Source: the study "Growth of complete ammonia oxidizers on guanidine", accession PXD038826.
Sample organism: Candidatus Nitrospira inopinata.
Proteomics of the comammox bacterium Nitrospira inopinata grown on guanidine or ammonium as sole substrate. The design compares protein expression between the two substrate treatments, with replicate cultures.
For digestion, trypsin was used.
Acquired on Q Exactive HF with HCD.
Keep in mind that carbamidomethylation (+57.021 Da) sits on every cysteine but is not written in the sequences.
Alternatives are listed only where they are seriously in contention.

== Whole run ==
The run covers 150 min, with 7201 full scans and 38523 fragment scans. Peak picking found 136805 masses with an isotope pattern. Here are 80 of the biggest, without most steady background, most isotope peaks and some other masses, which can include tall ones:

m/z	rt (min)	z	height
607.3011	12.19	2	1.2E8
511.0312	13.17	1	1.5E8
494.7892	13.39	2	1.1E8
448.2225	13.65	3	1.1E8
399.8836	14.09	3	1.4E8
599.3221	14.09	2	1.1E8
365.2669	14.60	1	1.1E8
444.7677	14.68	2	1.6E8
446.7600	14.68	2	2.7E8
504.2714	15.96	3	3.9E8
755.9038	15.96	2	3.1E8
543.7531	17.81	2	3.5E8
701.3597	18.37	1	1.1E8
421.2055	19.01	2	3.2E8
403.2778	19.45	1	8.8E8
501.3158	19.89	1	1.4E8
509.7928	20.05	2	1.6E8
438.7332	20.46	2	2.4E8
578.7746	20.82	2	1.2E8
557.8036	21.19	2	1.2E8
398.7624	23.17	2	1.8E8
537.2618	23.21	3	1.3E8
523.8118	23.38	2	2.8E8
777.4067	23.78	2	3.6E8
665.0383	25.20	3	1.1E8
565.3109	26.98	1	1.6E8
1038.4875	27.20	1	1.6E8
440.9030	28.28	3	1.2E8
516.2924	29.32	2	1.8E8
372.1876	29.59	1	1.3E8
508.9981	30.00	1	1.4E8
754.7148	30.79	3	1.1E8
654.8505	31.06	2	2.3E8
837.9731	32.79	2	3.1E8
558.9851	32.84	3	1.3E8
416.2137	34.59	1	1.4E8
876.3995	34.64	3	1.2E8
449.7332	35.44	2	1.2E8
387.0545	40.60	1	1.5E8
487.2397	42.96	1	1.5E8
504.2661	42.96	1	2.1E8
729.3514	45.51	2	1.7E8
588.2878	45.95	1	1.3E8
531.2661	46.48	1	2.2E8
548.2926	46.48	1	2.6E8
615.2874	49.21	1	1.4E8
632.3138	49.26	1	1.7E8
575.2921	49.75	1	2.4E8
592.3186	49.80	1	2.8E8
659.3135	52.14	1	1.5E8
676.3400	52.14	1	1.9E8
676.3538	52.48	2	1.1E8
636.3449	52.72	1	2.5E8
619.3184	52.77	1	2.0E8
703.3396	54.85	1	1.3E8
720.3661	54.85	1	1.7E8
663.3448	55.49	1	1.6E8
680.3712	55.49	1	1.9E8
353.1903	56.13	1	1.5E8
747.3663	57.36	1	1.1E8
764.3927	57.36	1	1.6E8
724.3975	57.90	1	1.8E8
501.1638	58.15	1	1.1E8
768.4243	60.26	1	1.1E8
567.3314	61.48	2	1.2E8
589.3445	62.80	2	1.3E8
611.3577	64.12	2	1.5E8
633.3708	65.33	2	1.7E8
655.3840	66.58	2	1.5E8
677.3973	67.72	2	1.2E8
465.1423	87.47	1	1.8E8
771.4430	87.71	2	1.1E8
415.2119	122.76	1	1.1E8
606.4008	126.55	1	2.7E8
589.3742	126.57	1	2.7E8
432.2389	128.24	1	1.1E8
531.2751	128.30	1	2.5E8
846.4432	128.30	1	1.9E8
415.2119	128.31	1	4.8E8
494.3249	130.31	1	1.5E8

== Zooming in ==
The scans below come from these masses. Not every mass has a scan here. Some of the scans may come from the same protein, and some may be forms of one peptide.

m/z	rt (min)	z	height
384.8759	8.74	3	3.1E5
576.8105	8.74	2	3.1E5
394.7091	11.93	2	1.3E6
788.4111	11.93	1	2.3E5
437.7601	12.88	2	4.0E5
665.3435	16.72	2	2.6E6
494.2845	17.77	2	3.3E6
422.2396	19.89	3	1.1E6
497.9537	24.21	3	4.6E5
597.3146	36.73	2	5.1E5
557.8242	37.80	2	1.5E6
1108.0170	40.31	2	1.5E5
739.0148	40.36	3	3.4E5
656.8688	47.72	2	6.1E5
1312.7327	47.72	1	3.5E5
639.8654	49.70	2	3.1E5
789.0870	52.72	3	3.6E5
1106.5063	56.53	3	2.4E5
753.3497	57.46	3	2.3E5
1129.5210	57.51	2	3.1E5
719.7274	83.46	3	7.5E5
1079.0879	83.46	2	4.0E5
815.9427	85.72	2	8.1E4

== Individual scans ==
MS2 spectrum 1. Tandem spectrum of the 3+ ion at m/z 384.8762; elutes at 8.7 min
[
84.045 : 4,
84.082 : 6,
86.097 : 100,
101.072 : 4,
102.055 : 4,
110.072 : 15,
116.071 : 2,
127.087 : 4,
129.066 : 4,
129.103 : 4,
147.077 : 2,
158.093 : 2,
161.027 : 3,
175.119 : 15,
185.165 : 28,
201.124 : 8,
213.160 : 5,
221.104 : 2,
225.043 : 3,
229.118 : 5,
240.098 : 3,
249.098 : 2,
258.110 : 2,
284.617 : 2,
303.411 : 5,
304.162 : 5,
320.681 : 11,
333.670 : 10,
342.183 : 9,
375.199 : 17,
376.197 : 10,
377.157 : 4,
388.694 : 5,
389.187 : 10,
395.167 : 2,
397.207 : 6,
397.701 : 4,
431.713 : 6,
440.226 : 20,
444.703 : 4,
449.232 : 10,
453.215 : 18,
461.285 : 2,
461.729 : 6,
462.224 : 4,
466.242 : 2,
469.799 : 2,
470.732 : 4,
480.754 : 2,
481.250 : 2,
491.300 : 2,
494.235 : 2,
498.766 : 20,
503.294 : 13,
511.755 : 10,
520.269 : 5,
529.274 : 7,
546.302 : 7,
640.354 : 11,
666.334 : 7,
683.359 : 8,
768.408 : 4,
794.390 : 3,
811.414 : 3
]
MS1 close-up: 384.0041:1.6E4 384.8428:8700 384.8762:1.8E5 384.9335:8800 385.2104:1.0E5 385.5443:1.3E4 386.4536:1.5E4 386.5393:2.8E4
Fragment annotation:
| m/z | ion |
|---|---|
| 175.119 | y_1 +R |
| 304.162 | y_2 +E |
| 375.199 | y_3 +A |
| 546.302 | y_4 +K(+43.01) |
| 683.359 | y_5 +H |
| 342.183 | y_5 2+ |
| 811.414 | y_6 +Q |
| 470.732 | y_7 2+ +E |
| 520.269 | y_8 2+ +V |
| 213.160 | b_2 +IV |
| 158.093 | y_1-NH3 |
| 529.274 | y_4-NH3 |
| 666.334 | y_5-NH3 |
| 333.670 | y_5-NH3 2+ |
| 794.390 | y_6-NH3 |
| 397.207 | y_6-H2O 2+ |
| 397.701 | y_6-NH3 2+ |
| 461.729 | y_7-H2O 2+ |
| 462.224 | y_7-NH3 2+ |
| 511.755 | y_8-NH3 2+ |
| 480.754 | b_8-H2O 2+ |
| 185.165 | a_2 |
| 201.124 | int. VE-CO |
| 229.118 | int. VE |
| 240.098 | int. EQ-H2O |
| 258.110 | int. EQ |
| 377.157 | int. EQH-H2O |
| 395.167 | int. EQH |
| 494.235 | int. VEQH |
| 84.045 | imm E-H2O |
| 86.097 | imm L/I |
| 101.072 | imm Q |
| 102.055 | imm E |
| 110.072 | imm H |
Peptide candidates: {"IVEQHK(+43.01)AER": 0.90}

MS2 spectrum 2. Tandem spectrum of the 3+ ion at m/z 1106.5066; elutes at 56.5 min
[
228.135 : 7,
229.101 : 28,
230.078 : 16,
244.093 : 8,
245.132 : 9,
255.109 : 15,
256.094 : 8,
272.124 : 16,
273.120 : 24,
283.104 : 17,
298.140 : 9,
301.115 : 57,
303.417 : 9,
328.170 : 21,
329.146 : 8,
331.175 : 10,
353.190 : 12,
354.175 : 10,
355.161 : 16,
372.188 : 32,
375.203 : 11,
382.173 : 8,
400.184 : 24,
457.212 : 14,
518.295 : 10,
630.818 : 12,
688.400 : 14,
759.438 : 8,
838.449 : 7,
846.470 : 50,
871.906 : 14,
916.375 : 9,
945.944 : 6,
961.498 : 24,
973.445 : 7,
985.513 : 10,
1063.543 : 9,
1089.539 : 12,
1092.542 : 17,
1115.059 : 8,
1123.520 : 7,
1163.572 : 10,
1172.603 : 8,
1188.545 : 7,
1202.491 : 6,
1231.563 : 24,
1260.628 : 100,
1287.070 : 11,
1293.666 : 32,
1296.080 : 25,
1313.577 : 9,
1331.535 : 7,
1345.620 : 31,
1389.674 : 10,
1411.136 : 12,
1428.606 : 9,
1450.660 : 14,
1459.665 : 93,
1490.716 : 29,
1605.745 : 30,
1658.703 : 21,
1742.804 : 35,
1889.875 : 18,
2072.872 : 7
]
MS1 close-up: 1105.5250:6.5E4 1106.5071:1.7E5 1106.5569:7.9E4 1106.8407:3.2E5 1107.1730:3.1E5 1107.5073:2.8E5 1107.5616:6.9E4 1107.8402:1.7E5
Fragment annotation:
| m/z | ion |
|---|---|
| 518.295 | y_4 |
| 688.400 | y_6 +GL |
| 759.438 | y_7 +A |
| 846.470 | y_8 +S |
| 961.498 | y_9 +D |
| 1092.542 | y_10 +M |
| 1163.572 | y_11 +A |
| 1260.628 | y_12 +P |
| 630.818 | y_12 2+ |
| 1389.674 | y_13 +E |
| 1490.716 | y_14 +T |
| 1605.745 | y_15 +D |
| 1742.804 | y_16 +H |
| 871.906 | y_16 2+ |
| 1889.875 | y_17 +F |
| 1123.520 | y_20 2+ +NEL |
| 1231.563 | y_22 2+ +SE |
| 1296.080 | y_23 2+ +E |
| 1345.620 | y_24 2+ +V |
| 1411.136 | y_25 2+ +M |
| 1459.665 | y_26 2+ +P |
| 272.124 | b_3 +VGD |
| 329.146 | b_4 +G |
| 400.184 | b_5 +A |
| 1287.070 | y_23-H2O 2+ |
| 1450.660 | y_26-H2O 2+ |
| 382.173 | b_5-H2O |
| 372.188 | a_5 |
| 229.101 | int. PM |
| 230.078 | int. GDG |
| 244.093 | int. EN |
| 298.140 | int. EPA |
| 301.115 | int. GDGA |
| 328.170 | int. PMV |
| 457.212 | int. PMVE |
Peptide candidates: {"VGDGAPMVESENELFHDTEPAMDSAGLTLER": 0.99}

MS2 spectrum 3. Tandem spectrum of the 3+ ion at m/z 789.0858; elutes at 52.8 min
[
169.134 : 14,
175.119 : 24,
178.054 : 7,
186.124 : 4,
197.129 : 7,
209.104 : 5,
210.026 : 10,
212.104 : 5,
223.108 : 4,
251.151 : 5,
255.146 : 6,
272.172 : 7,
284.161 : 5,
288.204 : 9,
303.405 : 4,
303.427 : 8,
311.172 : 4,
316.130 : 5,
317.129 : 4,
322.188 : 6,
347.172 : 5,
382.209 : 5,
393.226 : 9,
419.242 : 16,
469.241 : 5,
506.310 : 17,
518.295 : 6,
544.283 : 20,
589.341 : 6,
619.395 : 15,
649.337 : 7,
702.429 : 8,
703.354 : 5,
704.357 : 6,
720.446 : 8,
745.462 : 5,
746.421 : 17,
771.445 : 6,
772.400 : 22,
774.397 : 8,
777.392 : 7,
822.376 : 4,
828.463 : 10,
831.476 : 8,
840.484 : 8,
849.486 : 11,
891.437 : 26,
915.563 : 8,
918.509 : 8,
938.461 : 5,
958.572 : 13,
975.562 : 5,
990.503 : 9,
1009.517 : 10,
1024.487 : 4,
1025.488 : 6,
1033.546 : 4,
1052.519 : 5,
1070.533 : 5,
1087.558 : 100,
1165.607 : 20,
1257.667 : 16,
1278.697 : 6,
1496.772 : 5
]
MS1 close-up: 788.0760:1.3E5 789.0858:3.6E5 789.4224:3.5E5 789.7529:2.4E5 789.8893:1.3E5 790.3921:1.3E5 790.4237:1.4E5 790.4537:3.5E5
Fragment annotation:
| m/z | ion |
|---|---|
| 175.119 | y_1 +R |
| 288.204 | y_2 +L |
| 518.295 | y_4 +TE |
| 649.337 | y_5 +M |
| 777.392 | y_6 +Q |
| 891.437 | y_7 +N |
| 990.503 | y_8 +V |
| 1087.558 | y_9 +P |
| 544.283 | y_9 2+ |
| 1257.667 | y_11 +GL |
| 209.104 | b_2 +AH |
| 322.188 | b_3 +L |
| 393.226 | b_4 +A |
| 506.310 | b_5 +I |
| 619.395 | b_6 +L |
| 720.446 | b_7 +T |
| 849.486 | b_8 +E |
| 1009.517 | b_9 +C |
| 1165.607 | b_11 +VG |
| 1278.697 | b_12 +L |
| 1070.533 | y_9-NH3 |
| 702.429 | b_7-H2O |
| 831.476 | b_8-H2O |
| 169.134 | int. PV-CO |
| 197.129 | int. PV |
| 251.151 | int. HL |
| 311.172 | int. PVN |
| 317.129 | int. CVG |
Peptide candidates: {"AHLAILTECVGLPVNQMTELR": 0.99}

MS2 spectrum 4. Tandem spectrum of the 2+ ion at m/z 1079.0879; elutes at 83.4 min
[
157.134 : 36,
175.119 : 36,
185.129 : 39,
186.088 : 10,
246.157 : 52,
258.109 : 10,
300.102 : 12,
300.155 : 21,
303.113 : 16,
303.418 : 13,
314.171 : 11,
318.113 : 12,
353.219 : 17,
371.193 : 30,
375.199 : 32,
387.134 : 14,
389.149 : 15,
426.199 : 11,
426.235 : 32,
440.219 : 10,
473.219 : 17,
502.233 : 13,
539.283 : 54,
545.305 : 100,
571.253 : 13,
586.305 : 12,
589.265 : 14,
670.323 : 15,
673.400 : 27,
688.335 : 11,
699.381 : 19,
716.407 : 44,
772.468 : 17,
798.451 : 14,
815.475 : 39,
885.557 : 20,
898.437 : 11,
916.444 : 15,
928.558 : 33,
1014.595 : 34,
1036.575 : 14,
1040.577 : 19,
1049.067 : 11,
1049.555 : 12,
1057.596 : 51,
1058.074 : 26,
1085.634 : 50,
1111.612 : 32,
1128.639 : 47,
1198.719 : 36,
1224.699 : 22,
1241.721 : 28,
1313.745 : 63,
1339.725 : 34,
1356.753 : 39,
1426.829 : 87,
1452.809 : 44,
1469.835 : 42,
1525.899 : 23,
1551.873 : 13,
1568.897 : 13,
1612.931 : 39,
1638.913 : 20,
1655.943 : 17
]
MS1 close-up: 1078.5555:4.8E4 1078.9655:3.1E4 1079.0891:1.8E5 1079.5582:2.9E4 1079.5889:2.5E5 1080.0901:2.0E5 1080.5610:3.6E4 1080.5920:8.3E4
Fragment annotation:
| m/z | ion |
|---|---|
| 175.119 | y_1 +R |
| 246.157 | y_2 +A |
| 375.199 | y_3 +E |
| 545.305 | y_5 +GL |
| 716.407 | y_6 +K(+43.01) |
| 815.475 | y_7 +V |
| 928.558 | y_8 +L |
| 1057.596 | y_9 +E |
| 1128.639 | y_10 +A |
| 1241.721 | y_11 +L |
| 1356.753 | y_12 +D |
| 1469.835 | y_13 +L |
| 1568.897 | y_14 +V |
| 1655.943 | y_15 +S |
| 185.129 | b_2 +AI |
| 314.171 | b_3 +E |
| 371.193 | b_4 +G |
| 502.233 | b_5 +M |
| 589.265 | b_6 +S |
| 688.335 | b_7 +V |
| 916.444 | b_9 +LD |
| 699.381 | y_6-NH3 |
| 798.451 | y_7-NH3 |
| 1040.577 | y_9-NH3 |
| 1111.612 | y_10-NH3 |
| 1224.699 | y_11-NH3 |
| 1339.725 | y_12-NH3 |
| 1452.809 | y_13-NH3 |
| 1551.873 | y_14-NH3 |
| 1638.913 | y_15-NH3 |
| 571.253 | b_6-H2O |
| 670.323 | b_7-H2O |
| 898.437 | b_9-H2O |
| 157.134 | a_2 |
| 300.102 | int. EGM-H2O |
| 300.155 | int. IEG |
| 318.113 | int. EGM |
Peptide candidates: {"AIEGMSVLDLAELVK(+43.01)GLEAR": 0.90}

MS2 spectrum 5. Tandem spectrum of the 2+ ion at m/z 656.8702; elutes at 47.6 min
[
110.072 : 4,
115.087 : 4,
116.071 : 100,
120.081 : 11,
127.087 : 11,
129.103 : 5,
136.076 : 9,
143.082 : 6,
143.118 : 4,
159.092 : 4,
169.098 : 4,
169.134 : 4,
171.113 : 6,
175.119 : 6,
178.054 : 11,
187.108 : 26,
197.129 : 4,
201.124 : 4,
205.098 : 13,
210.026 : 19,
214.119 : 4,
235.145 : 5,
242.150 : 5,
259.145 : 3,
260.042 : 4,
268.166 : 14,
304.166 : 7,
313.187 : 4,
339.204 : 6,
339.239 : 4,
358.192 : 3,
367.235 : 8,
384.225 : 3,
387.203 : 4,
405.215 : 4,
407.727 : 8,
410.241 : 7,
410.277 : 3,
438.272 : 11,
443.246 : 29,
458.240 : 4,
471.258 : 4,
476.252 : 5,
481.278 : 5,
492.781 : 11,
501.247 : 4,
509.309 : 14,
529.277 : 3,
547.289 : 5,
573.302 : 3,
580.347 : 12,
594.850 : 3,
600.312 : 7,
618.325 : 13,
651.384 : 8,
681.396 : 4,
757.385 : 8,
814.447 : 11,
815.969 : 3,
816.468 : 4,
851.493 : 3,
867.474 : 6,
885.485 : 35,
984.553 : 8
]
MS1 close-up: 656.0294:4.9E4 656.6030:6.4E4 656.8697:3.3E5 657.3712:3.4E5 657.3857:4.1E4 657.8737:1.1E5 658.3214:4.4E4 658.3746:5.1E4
Fragment annotation:
| m/z | ion |
|---|---|
| 116.071 | y_1 +P |
| 187.108 | y_2 +A |
| 205.098 | b_2 +FG |
| 304.166 | b_3 +V |
| 405.215 | b_4 +T |
| 476.252 | b_5 +A |
| 547.289 | b_6 +A |
| 618.325 | b_7 +A |
| 814.447 | b_9 +PV |
| 885.485 | b_10 +A |
| 984.553 | b_11 +V |
| 169.098 | y_2-H2O |
| 387.203 | b_4-H2O |
| 458.240 | b_5-H2O |
| 529.277 | b_6-H2O |
| 600.312 | b_7-H2O |
| 867.474 | b_10-H2O |
| 115.087 | int. AA-CO |
| 143.082 | int. AA |
| 143.118 | int. VA-CO |
| 169.134 | int. PV-CO |
| 171.113 | int. VA |
| 197.129 | int. PV |
| 201.124 | int. VT |
| 214.119 | int. AAA |
| 242.150 | int. AVA |
| 268.166 | int. APV |
| 313.187 | int. AVAA |
| 339.204 | int. AAPV |
| 367.235 | int. PVAV |
| 438.272 | int. PVAVA |
| 509.309 | int. PVAVAA |
| 120.081 | imm F |
Peptide candidates: {"FGVTAAAPVAVAAAP": 0.99}

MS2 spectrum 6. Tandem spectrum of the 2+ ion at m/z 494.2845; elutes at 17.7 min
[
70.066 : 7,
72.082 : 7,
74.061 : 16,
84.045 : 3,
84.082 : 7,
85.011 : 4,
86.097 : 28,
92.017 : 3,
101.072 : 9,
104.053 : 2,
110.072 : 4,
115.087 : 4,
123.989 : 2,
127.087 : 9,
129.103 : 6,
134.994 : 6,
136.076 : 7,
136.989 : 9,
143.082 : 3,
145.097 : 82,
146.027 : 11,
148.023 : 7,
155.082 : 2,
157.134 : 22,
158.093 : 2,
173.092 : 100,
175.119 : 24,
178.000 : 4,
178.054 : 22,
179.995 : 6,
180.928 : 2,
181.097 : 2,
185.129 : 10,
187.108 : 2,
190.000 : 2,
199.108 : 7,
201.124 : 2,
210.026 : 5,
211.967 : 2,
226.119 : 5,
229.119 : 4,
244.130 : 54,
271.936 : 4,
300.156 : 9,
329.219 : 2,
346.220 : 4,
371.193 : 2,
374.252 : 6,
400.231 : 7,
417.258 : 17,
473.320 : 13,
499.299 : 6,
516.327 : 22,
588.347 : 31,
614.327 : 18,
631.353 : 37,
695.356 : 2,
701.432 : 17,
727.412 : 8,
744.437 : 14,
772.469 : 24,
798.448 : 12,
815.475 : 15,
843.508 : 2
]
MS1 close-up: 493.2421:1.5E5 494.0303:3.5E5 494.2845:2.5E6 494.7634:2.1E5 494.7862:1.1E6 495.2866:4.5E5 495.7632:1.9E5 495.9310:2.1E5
Fragment annotation:
| m/z | ion |
|---|---|
| 175.119 | y_1 +R |
| 346.220 | y_2 +K(+43.01) |
| 417.258 | y_3 +A |
| 516.327 | y_4 +V |
| 631.353 | y_5 +D |
| 744.437 | y_6 +L |
| 815.475 | y_7 +A |
| 173.092 | b_2 +TA |
| 244.130 | b_3 +A |
| 158.093 | y_1-NH3 |
| 400.231 | y_3-NH3 |
| 499.299 | y_4-NH3 |
| 614.327 | y_5-NH3 |
| 727.412 | y_6-NH3 |
| 798.448 | y_7-NH3 |
| 155.082 | b_2-H2O |
| 226.119 | b_3-H2O |
| 74.061 | a_1 |
| 145.097 | a_2 |
| 115.087 | int. AA-CO |
| 143.082 | int. AA |
| 157.134 | int. AL-CO |
| 185.129 | int. AL |
| 201.124 | int. LD-CO |
| 229.119 | int. LD |
| 300.156 | int. ALD |
| 371.193 | int. AALD |
| 72.082 | imm V |
| 86.097 | imm L/I |
Peptide candidates: {"TAALDVAK(+43.01)R": 0.90}

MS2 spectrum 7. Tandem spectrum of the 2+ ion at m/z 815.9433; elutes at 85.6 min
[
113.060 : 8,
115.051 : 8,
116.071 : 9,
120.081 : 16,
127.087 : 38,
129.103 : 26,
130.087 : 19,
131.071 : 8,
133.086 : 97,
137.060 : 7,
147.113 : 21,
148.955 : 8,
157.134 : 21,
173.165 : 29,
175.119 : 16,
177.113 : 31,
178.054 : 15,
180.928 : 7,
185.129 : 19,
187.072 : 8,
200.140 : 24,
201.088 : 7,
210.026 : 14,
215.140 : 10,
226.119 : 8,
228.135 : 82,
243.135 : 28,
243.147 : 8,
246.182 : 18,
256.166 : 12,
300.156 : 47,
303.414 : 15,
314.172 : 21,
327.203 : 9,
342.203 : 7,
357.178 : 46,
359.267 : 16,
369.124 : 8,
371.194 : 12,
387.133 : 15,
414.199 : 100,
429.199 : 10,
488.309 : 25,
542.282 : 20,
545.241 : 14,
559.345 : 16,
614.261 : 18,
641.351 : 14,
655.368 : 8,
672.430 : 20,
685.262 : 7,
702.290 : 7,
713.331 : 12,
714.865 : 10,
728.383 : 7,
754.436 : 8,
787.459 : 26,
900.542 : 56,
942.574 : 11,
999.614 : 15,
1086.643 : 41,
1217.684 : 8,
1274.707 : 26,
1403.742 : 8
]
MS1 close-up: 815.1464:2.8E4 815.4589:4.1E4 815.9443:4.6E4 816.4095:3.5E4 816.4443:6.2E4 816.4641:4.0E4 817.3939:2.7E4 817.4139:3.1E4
Fragment annotation:
| m/z | ion |
|---|---|
| 147.113 | y_1 +K |
| 246.182 | y_2 +V |
| 359.267 | y_3 +L |
| 488.309 | y_4 +E |
| 559.345 | y_5 +A |
| 672.430 | y_6 +L |
| 787.459 | y_7 +D |
| 900.542 | y_8 +L |
| 999.614 | y_9 +V |
| 1086.643 | y_10 +S |
| 1217.684 | y_11 +M |
| 1274.707 | y_12 +G |
| 1403.742 | y_13 +E |
| 115.051 | b_1 +(+43.01)-A |
| 228.135 | b_2 +I |
| 357.178 | b_3 +E |
| 414.199 | b_4 +G |
| 545.241 | b_5 +M |
| 129.103 | y_1-H2O |
| 130.087 | y_1-NH3 |
| 614.261 | b_6-H2O |
| 713.331 | b_7-H2O |
| 200.140 | a_2 |
| 157.134 | int. LA-CO |
| 185.129 | int. LA |
| 187.072 | int. EG |
| 201.088 | int. AE |
| 215.140 | int. IE-CO |
| 243.135 | int. IE |
| 300.156 | int. IEG |
| 314.172 | int. LAE |
| 342.203 | int. LDL |
| 429.199 | int. DLAE |
Peptide candidates: {"(+43.01)-AIEGMSVLDLAELVK": 0.90}

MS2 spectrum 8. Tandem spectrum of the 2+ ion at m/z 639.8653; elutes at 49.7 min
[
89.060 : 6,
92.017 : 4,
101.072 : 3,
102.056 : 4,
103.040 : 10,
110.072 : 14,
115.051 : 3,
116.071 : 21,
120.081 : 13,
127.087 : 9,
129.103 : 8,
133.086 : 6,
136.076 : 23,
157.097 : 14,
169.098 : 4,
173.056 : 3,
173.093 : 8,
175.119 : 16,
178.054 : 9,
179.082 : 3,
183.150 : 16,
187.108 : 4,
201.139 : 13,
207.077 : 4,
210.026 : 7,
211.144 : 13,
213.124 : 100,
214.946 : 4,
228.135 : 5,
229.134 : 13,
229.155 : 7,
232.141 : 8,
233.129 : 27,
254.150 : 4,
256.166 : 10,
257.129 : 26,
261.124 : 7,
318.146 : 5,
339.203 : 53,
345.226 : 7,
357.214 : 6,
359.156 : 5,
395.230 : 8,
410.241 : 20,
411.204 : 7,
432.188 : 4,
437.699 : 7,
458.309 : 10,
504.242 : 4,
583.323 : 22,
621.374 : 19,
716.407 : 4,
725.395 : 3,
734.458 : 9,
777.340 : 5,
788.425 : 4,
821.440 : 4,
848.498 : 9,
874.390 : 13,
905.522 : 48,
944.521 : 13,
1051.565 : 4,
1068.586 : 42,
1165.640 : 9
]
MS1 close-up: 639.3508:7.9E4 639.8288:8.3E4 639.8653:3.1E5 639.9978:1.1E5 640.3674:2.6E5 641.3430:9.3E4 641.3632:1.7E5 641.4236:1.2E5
Fragment annotation:
| m/z | ion |
|---|---|
| 175.119 | y_1 +R |
| 232.141 | y_2 +G |
| 345.226 | y_3 +L |
| 458.309 | y_4 +L |
| 621.374 | y_5 +Y |
| 734.458 | y_6 +L |
| 848.498 | y_7 +N |
| 905.522 | y_8 +G |
| 1068.586 | y_9 +Y |
| 1165.640 | y_10 +P |
| 583.323 | y_10 2+ |
| 211.144 | b_2 +LP |
| 1051.565 | y_9-NH3 |
| 183.150 | a_2 |
| 318.146 | int. PYG |
| 432.188 | int. PYGN |
| 136.076 | imm Y |
Peptide candidates: {"LPYGNLYLLGR": 0.99}

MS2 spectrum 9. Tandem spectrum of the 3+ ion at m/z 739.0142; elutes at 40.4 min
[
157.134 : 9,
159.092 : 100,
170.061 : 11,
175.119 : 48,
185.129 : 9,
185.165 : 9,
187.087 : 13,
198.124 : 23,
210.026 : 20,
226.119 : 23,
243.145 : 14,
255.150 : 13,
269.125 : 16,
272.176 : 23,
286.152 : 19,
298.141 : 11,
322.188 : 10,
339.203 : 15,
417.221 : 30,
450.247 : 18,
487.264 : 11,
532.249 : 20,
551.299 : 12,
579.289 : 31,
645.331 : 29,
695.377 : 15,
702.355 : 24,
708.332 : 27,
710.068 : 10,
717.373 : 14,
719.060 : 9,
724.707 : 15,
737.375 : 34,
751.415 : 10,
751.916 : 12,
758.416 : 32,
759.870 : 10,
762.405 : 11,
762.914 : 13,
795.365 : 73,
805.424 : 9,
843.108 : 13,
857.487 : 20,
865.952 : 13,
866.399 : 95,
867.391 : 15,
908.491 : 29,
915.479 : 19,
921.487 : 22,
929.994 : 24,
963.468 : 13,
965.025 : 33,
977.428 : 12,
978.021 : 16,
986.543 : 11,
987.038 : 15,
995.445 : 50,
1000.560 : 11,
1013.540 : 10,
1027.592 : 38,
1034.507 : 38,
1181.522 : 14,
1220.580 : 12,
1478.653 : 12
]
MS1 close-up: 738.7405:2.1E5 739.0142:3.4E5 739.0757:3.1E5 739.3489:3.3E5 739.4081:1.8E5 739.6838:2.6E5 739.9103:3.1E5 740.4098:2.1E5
Fragment annotation:
| m/z | ion |
|---|---|
| 175.119 | y_1 +R |
| 322.188 | y_2 +F |
| 450.247 | y_3 +Q |
| 579.289 | y_4 +E |
| 708.332 | y_5 +E |
| 795.365 | y_6 +S |
| 866.399 | y_7 +A |
| 995.445 | y_8 +E |
| 1181.522 | y_9 +W |
| 1478.653 | y_12 +PEA |
| 737.375 | b_6 |
| 963.468 | b_8 +PE |
| 1034.507 | b_9 +A |
| 1220.580 | b_10 +W |
| 977.428 | y_8-H2O |
| 272.176 | a_2 |
| 298.141 | int. APE |
| 159.092 | imm W |
Peptide candidates: {"WLQTHAPEAWEASEEQFR": 0.99}

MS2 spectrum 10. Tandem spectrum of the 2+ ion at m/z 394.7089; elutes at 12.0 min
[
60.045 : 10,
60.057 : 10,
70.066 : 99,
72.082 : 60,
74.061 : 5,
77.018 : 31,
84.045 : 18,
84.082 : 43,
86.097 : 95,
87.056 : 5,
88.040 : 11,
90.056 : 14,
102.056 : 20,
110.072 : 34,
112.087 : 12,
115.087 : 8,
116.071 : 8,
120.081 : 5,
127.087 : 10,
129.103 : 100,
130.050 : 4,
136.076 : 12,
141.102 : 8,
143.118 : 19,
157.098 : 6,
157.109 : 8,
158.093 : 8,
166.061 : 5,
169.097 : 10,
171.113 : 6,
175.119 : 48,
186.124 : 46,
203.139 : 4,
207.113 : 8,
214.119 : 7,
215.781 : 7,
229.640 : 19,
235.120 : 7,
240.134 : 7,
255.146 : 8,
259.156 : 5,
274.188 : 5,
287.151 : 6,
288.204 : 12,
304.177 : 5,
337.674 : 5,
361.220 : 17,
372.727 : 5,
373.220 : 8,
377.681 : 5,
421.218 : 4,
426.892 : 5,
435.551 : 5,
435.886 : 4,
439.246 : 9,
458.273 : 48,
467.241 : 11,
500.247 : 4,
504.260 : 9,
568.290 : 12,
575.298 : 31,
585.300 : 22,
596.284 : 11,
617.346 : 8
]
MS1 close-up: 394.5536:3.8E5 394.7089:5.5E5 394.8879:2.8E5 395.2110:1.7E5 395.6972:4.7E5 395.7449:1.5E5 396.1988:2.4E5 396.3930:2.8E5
Fragment annotation:
| m/z | ion |
|---|---|
| 175.119 | y_1 +R |
| 373.220 | y_3 +TP |
| 504.260 | y_4 +M |
| 575.298 | y_5 +A |
| 214.119 | b_2 +NV |
| 157.109 | y_1-H2O |
| 158.093 | y_1-NH3 |
| 255.146 | y_2-NH3 |
| 596.284 | b_6-H2O |
| 87.056 | a_1 |
| 186.124 | a_2 |
| 70.066 | imm P |
| 72.082 | imm V |
| 74.061 | imm T |
| 112.087 | imm R-NH3 |
Peptide candidates: {"NVAMTPR": 0.95}

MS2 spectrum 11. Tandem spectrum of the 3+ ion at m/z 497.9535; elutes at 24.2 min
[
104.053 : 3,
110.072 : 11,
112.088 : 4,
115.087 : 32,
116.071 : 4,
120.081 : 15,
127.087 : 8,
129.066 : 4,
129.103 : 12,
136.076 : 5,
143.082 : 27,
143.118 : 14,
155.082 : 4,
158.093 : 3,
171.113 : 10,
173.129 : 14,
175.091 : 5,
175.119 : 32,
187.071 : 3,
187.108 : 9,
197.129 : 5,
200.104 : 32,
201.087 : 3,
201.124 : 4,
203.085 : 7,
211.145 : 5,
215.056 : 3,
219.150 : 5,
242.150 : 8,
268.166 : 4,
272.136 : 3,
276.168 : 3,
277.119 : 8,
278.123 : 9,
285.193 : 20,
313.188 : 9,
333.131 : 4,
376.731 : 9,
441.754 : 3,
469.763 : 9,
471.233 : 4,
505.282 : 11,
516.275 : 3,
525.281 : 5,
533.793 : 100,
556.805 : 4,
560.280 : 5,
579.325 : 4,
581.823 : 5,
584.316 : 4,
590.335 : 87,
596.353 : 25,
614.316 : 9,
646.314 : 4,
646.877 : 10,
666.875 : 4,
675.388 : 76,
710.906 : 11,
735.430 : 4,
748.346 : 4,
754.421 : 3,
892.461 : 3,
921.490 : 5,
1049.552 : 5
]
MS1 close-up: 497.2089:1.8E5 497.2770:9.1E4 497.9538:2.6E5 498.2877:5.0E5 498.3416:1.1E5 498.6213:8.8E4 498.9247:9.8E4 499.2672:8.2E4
Fragment annotation:
| m/z | ion |
|---|---|
| 175.119 | y_1 +R |
| 596.353 | y_5 |
| 376.731 | y_6 2+ +R |
| 469.763 | y_8 2+ +GE |
| 505.282 | y_9 2+ +A |
| 533.793 | y_10 2+ +G |
| 590.335 | y_11 2+ +L |
| 646.877 | y_12 2+ +L |
| 675.388 | y_13 2+ +G |
| 710.906 | y_14 2+ +A |
| 143.082 | b_2 +AA |
| 200.104 | b_3 +G |
| 313.188 | b_4 +L |
| 158.093 | y_1-NH3 |
| 272.136 | y_2-NH3 |
| 579.325 | y_5-NH3 |
| 735.430 | y_6-NH3 |
| 921.490 | y_8-NH3 |
| 1049.552 | y_10-NH3 |
| 525.281 | y_10-NH3 2+ |
| 581.823 | y_11-NH3 2+ |
| 666.875 | y_13-NH3 2+ |
| 115.087 | a_2 |
| 285.193 | a_4 |
| 129.066 | int. AG |
| 143.118 | int. GL-CO |
| 171.113 | int. GL |
| 187.071 | int. GE |
| 211.145 | int. PI |
| 242.150 | int. AGL |
| 112.088 | imm R-NH3 |
Peptide candidates: {"AAGLLGAGERPPINR": 0.99}

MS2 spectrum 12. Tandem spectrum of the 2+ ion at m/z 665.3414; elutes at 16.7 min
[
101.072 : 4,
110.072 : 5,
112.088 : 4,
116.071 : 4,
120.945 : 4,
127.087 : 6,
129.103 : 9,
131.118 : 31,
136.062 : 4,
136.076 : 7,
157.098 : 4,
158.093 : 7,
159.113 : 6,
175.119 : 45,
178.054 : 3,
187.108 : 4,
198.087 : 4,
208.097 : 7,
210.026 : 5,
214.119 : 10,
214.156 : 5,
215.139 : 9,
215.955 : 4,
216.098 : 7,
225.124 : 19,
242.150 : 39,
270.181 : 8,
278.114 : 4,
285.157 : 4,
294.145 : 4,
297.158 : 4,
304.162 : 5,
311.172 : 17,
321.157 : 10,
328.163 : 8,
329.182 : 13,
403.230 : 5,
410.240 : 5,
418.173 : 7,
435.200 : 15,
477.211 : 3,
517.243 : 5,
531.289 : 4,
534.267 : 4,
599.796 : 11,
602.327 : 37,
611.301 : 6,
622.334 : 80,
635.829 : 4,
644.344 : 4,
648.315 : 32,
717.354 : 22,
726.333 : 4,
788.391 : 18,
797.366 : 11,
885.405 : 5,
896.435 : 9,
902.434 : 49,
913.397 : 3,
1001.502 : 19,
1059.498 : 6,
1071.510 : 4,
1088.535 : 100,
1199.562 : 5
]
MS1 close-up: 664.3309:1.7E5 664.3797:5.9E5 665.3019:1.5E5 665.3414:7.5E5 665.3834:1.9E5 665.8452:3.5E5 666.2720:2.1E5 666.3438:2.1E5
Fragment annotation:
| m/z | ion |
|---|---|
| 175.119 | y_1 +R |
| 304.162 | y_2 +E |
| 403.230 | y_3 +V |
| 531.289 | y_4 +Q |
| 602.327 | y_5 +A |
| 717.354 | y_6 +D |
| 788.391 | y_7 +A |
| 902.434 | y_8 +N |
| 1001.502 | y_9 +V |
| 1088.535 | y_10 +S |
| 242.150 | b_2 +IQ |
| 329.182 | b_3 +S |
| 158.093 | y_1-NH3 |
| 885.405 | y_8-NH3 |
| 1071.510 | y_10-NH3 |
| 1199.562 | y_11-NH3 |
| 599.796 | y_11-H2O 2+ |
| 225.124 | b_2-NH3 |
| 311.172 | b_3-H2O |
| 410.240 | b_4-H2O |
| 214.156 | a_2 |
| 159.113 | int. SV-CO |
| 187.108 | int. SV |
| 198.087 | int. QS-H2O |
| 214.119 | int. VN |
| 216.098 | int. QS |
| 285.157 | int. VNA |
| 101.072 | imm Q |
| 112.088 | imm R-NH3 |
Peptide candidates: {"IQSVNADAQVER": 0.99}

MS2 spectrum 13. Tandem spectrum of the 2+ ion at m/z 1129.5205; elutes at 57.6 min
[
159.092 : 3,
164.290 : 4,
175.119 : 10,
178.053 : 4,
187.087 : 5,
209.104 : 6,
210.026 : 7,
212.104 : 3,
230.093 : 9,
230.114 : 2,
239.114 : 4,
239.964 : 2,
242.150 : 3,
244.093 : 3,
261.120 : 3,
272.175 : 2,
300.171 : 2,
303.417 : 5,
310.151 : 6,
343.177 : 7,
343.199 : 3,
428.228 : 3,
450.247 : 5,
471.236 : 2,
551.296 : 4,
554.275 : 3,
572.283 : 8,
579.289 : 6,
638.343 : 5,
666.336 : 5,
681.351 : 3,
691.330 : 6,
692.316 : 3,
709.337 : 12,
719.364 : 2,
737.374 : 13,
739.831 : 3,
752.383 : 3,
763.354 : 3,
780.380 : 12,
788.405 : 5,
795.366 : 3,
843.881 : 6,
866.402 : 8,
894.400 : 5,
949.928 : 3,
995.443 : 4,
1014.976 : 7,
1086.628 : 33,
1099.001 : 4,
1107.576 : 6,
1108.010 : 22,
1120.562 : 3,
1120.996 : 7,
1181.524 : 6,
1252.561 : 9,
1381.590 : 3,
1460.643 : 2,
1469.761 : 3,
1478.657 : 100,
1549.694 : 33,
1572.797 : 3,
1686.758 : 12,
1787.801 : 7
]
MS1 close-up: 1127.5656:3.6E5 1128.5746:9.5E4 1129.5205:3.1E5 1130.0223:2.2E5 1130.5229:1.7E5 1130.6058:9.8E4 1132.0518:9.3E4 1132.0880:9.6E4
Relative to scan 9, this peptide measures about 43.01 Da heavier. Shared peaks include scan 9's y_1, y_3, y_4, y_6, y_7, y_8, y_9 and y_12. Shifted by that mass: that scan's b_6 to 780.380.
Fragment annotation:
| m/z | ion |
|---|---|
| 175.119 | y_1 +R |
| 450.247 | y_3 +QF |
| 579.289 | y_4 +E |
| 795.366 | y_6 +SE |
| 866.402 | y_7 +A |
| 995.443 | y_8 +E |
| 1181.524 | y_9 +W |
| 1252.561 | y_10 +A |
| 1478.657 | y_12 +PE |
| 739.831 | y_12 2+ |
| 1549.694 | y_13 +A |
| 1686.758 | y_14 +H |
| 843.881 | y_14 2+ |
| 1787.801 | y_15 +T |
| 894.400 | y_15 2+ |
| 1014.976 | y_17 2+ +LQ |
| 230.093 | b_1 +(+43.01)-W |
| 343.177 | b_2 +L |
| 471.236 | b_3 +Q |
| 572.283 | b_4 +T |
| 709.337 | b_5 +H |
| 780.380 | b_6 +A |
| 1460.643 | y_12-H2O |
| 949.928 | y_16-NH3 2+ |
| 554.275 | b_4-H2O |
| 691.330 | b_5-H2O |
| 692.316 | b_5-NH3 |
| 763.354 | b_6-NH3 |
| 681.351 | a_5 |
| 752.383 | a_6 |
| 1120.996 | p-NH3 2+ |
| 209.104 | int. HA |
| 212.104 | int. QT-H2O |
| 230.114 | int. QT |
| 239.114 | int. TH |
| 242.150 | int. LQ |
| 310.151 | int. THA |
| 343.199 | int. LQT |
| 159.092 | imm W |
Peptide candidates: {"(+43.01)-WLQTHAPEAWEASEEQFR": 0.85}

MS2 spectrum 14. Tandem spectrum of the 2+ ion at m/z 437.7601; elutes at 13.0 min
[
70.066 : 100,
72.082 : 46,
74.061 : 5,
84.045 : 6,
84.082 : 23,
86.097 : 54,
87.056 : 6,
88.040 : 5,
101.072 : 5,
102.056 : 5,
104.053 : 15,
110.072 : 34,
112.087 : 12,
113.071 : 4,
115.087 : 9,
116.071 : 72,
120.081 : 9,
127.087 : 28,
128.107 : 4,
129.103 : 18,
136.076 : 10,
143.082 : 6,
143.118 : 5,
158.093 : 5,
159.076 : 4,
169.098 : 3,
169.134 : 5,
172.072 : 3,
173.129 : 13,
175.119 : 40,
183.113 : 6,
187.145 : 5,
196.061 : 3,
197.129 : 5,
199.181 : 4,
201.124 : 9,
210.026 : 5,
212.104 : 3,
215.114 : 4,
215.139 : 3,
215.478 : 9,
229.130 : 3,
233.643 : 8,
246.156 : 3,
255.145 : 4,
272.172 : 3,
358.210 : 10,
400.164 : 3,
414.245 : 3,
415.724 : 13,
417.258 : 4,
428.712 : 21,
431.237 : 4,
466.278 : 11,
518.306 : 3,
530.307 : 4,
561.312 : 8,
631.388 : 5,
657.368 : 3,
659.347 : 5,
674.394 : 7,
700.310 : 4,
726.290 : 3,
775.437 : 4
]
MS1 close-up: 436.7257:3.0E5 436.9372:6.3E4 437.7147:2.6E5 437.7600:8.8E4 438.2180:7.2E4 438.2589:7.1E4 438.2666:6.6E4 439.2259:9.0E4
Fragment annotation:
| m/z | ion |
|---|---|
| 175.119 | y_1 +R |
| 561.312 | y_4 +TK(+43.01)N |
| 674.394 | y_5 +L |
| 775.437 | y_6 +T |
| 201.124 | b_2 +VT |
| 158.093 | y_1-NH3 |
| 657.368 | y_5-NH3 |
| 183.113 | b_2-H2O |
| 173.129 | a_2 |
| 72.082 | imm V |
| 74.061 | imm T |
| 86.097 | imm L/I |
| 87.056 | imm N |
| 112.087 | imm R-NH3 |
Peptide candidates: {"VTLTK(+43.01)NR": 0.35}

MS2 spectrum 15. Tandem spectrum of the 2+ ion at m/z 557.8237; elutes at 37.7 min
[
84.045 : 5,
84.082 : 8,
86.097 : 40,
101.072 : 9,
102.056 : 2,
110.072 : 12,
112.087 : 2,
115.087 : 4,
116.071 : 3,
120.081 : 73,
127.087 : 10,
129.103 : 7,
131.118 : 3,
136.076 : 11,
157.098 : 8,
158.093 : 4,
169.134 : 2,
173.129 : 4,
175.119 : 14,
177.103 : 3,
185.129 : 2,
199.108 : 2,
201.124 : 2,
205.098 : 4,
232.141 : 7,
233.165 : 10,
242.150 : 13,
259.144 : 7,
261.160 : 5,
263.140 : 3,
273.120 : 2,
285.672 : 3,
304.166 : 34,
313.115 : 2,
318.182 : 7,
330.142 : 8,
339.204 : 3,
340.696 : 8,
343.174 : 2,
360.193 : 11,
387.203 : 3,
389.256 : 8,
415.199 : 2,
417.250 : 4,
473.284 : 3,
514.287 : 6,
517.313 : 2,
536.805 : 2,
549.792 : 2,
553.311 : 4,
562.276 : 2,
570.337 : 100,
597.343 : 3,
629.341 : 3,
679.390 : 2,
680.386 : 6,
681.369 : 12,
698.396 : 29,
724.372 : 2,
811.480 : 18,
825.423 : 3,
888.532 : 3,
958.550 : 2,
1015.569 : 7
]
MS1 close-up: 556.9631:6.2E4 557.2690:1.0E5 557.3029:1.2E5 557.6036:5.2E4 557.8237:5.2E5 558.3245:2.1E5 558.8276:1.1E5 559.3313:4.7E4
Fragment annotation:
| m/z | ion |
|---|---|
| 175.119 | y_1 +R |
| 232.141 | y_2 +G |
| 473.284 | y_4 +LQ |
| 570.337 | y_5 +P |
| 285.672 | y_5 2+ |
| 698.396 | y_6 +Q |
| 811.480 | y_7 +L |
| 958.550 | y_8 +F |
| 1015.569 | y_9 +G |
| 157.098 | b_2 +VG |
| 304.166 | b_3 +F |
| 417.250 | b_4 +L |
| 158.093 | y_1-NH3 |
| 343.174 | y_3-NH3 |
| 553.311 | y_5-NH3 |
| 681.369 | y_6-NH3 |
| 129.103 | a_2 |
| 389.256 | a_4 |
| 177.103 | int. GF-CO |
| 205.098 | int. GF |
| 233.165 | int. FL-CO |
| 242.150 | int. LQ |
| 261.160 | int. FL |
| 318.182 | int. GFL |
| 339.204 | int. LQP |
| 84.045 | imm Q-NH3 |
| 86.097 | imm L/I |
| 101.072 | imm Q |
| 112.087 | imm R-NH3 |
| 120.081 | imm F |
Peptide candidates: {"VGFLQPLQGR": 0.99}

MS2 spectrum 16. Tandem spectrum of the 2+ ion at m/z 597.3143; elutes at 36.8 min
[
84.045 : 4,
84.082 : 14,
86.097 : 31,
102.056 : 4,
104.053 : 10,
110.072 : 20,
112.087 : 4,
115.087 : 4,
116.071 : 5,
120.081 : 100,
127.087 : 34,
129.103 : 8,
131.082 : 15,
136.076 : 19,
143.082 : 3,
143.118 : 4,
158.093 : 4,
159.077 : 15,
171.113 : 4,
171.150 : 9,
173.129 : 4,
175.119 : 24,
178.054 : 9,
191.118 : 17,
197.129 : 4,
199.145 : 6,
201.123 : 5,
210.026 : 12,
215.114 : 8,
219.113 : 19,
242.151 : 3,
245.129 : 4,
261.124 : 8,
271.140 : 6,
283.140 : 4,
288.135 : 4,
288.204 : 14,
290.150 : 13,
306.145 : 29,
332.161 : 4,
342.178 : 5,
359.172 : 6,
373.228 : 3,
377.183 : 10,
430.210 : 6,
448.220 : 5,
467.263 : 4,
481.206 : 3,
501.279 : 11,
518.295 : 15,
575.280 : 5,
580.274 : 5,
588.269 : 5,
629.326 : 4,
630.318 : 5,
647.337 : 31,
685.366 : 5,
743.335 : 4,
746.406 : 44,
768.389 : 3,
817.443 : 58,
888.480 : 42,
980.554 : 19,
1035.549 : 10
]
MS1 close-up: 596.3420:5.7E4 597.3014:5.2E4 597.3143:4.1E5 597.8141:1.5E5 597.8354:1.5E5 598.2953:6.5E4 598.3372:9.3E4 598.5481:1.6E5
Fragment annotation:
| m/z | ion |
|---|---|
| 175.119 | y_1 +R |
| 288.204 | y_2 +L |
| 518.295 | y_4 +TE |
| 647.337 | y_5 +E |
| 746.406 | y_6 +V |
| 817.443 | y_7 +A |
| 888.480 | y_8 +A |
| 1035.549 | y_9 +F |
| 159.077 | b_2 +SA |
| 306.145 | b_3 +F |
| 377.183 | b_4 +A |
| 448.220 | b_5 +A |
| 158.093 | y_1-NH3 |
| 629.326 | y_5-H2O |
| 288.135 | b_3-H2O |
| 359.172 | b_4-H2O |
| 430.210 | b_5-H2O |
| 131.082 | a_2 |
| 115.087 | int. AA-CO |
| 143.082 | int. AA |
| 143.118 | int. AV-CO |
| 171.113 | int. AV |
| 191.118 | int. AF-CO |
| 219.113 | int. AF |
| 242.151 | int. AAV |
| 290.150 | int. AFA |
| 84.045 | imm E-H2O |
| 86.097 | imm L/I |
| 102.056 | imm E |
| 112.087 | imm R-NH3 |
| 120.081 | imm F |
Peptide candidates: {"SAFAAVETELR": 0.99}

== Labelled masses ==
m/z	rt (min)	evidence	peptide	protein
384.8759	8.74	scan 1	IVEQHK(+43.01)AER	fusA
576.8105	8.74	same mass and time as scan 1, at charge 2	IVEQHK(+43.01)AER	fusA
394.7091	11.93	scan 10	NVAMTPR	cspB
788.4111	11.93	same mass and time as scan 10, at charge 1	NVAMTPR	cspB
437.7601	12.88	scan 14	VTLTK(+43.01)NR (only a guess)	cspB, if the peptide is right
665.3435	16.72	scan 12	IQSVNADAQVER	fusA
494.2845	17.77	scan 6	TAALDVAK(+43.01)R	Uncharacterized protein (A0A0S4KZV5)
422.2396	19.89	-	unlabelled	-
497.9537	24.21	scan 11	AAGLLGAGERPPINR	LPS-assembly protein LptD (A0A0S4KX74)
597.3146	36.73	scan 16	SAFAAVETELR	cspB
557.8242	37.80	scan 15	VGFLQPLQGR	Uncharacterized protein (A0A0S4KZV5)
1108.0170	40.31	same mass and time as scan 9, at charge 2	WLQTHAPEAWEASEEQFR	Uncharacterized protein (A0A0S4KZV5)
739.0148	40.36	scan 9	WLQTHAPEAWEASEEQFR	Uncharacterized protein (A0A0S4KZV5)
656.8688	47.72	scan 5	FGVTAAAPVAVAAAP	rplJL
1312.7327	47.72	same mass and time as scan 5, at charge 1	FGVTAAAPVAVAAAP	rplJL
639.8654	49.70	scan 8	LPYGNLYLLGR	LPS-assembly protein LptD (A0A0S4KX74)
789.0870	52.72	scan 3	AHLAILTECVGLPVNQMTELR	rplJL
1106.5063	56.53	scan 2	VGDGAPMVESENELFHDTEPAMDSAGLTLER	Uncharacterized protein (A0A0S4KZV5)
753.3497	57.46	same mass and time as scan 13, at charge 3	(+43.01)-WLQTHAPEAWEASEEQFR	Uncharacterized protein (A0A0S4KZV5)
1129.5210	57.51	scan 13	(+43.01)-WLQTHAPEAWEASEEQFR	Uncharacterized protein (A0A0S4KZV5)
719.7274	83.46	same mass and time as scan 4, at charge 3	AIEGMSVLDLAELVK(+43.01)GLEAR	rplJL
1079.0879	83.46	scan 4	AIEGMSVLDLAELVK(+43.01)GLEAR	rplJL
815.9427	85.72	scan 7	(+43.01)-AIEGMSVLDLAELVK	rplJL

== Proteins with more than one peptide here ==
- Scans 1 and 12: 2 peptides of Elongation factor G (fusA, A0A0S4KT37, Candidatus Nitrospira). These scans cover residues 630-641 and 686-694 of its 700 residues.
- Scans 2, 6, 9, 13 and 15: 4 peptides of Uncharacterized protein (NITINOP_3039, A0A0S4KZV5, Candidatus Nitrospira). These scans cover residues 10-40, 65-83 and 102-119 of its 125 residues.
- Scans 3, 4, 5 and 7: 4 peptides of Multifunctional fusion protein (rplJL, A0A0S4KU30, Candidatus Nitrospira). These scans cover residues 20-40 and 194-228 of its 311 residues.
- Scans 8 and 11: 2 peptides of LPS-assembly protein LptD (NITINOP_2818, A0A0S4KX74, Candidatus Nitrospira). These scans cover residues 355-365 and 619-633 of its 820 residues.
- Scans 10 and 16: 2 peptides of Cold shock protein modulated with ribosomal subunit interface-like protein (cspB, A0A0S4KT77, Candidatus Nitrospira). These scans cover residues 9-15 and 83-93 of its 185 residues. Scan 14 may belong here too.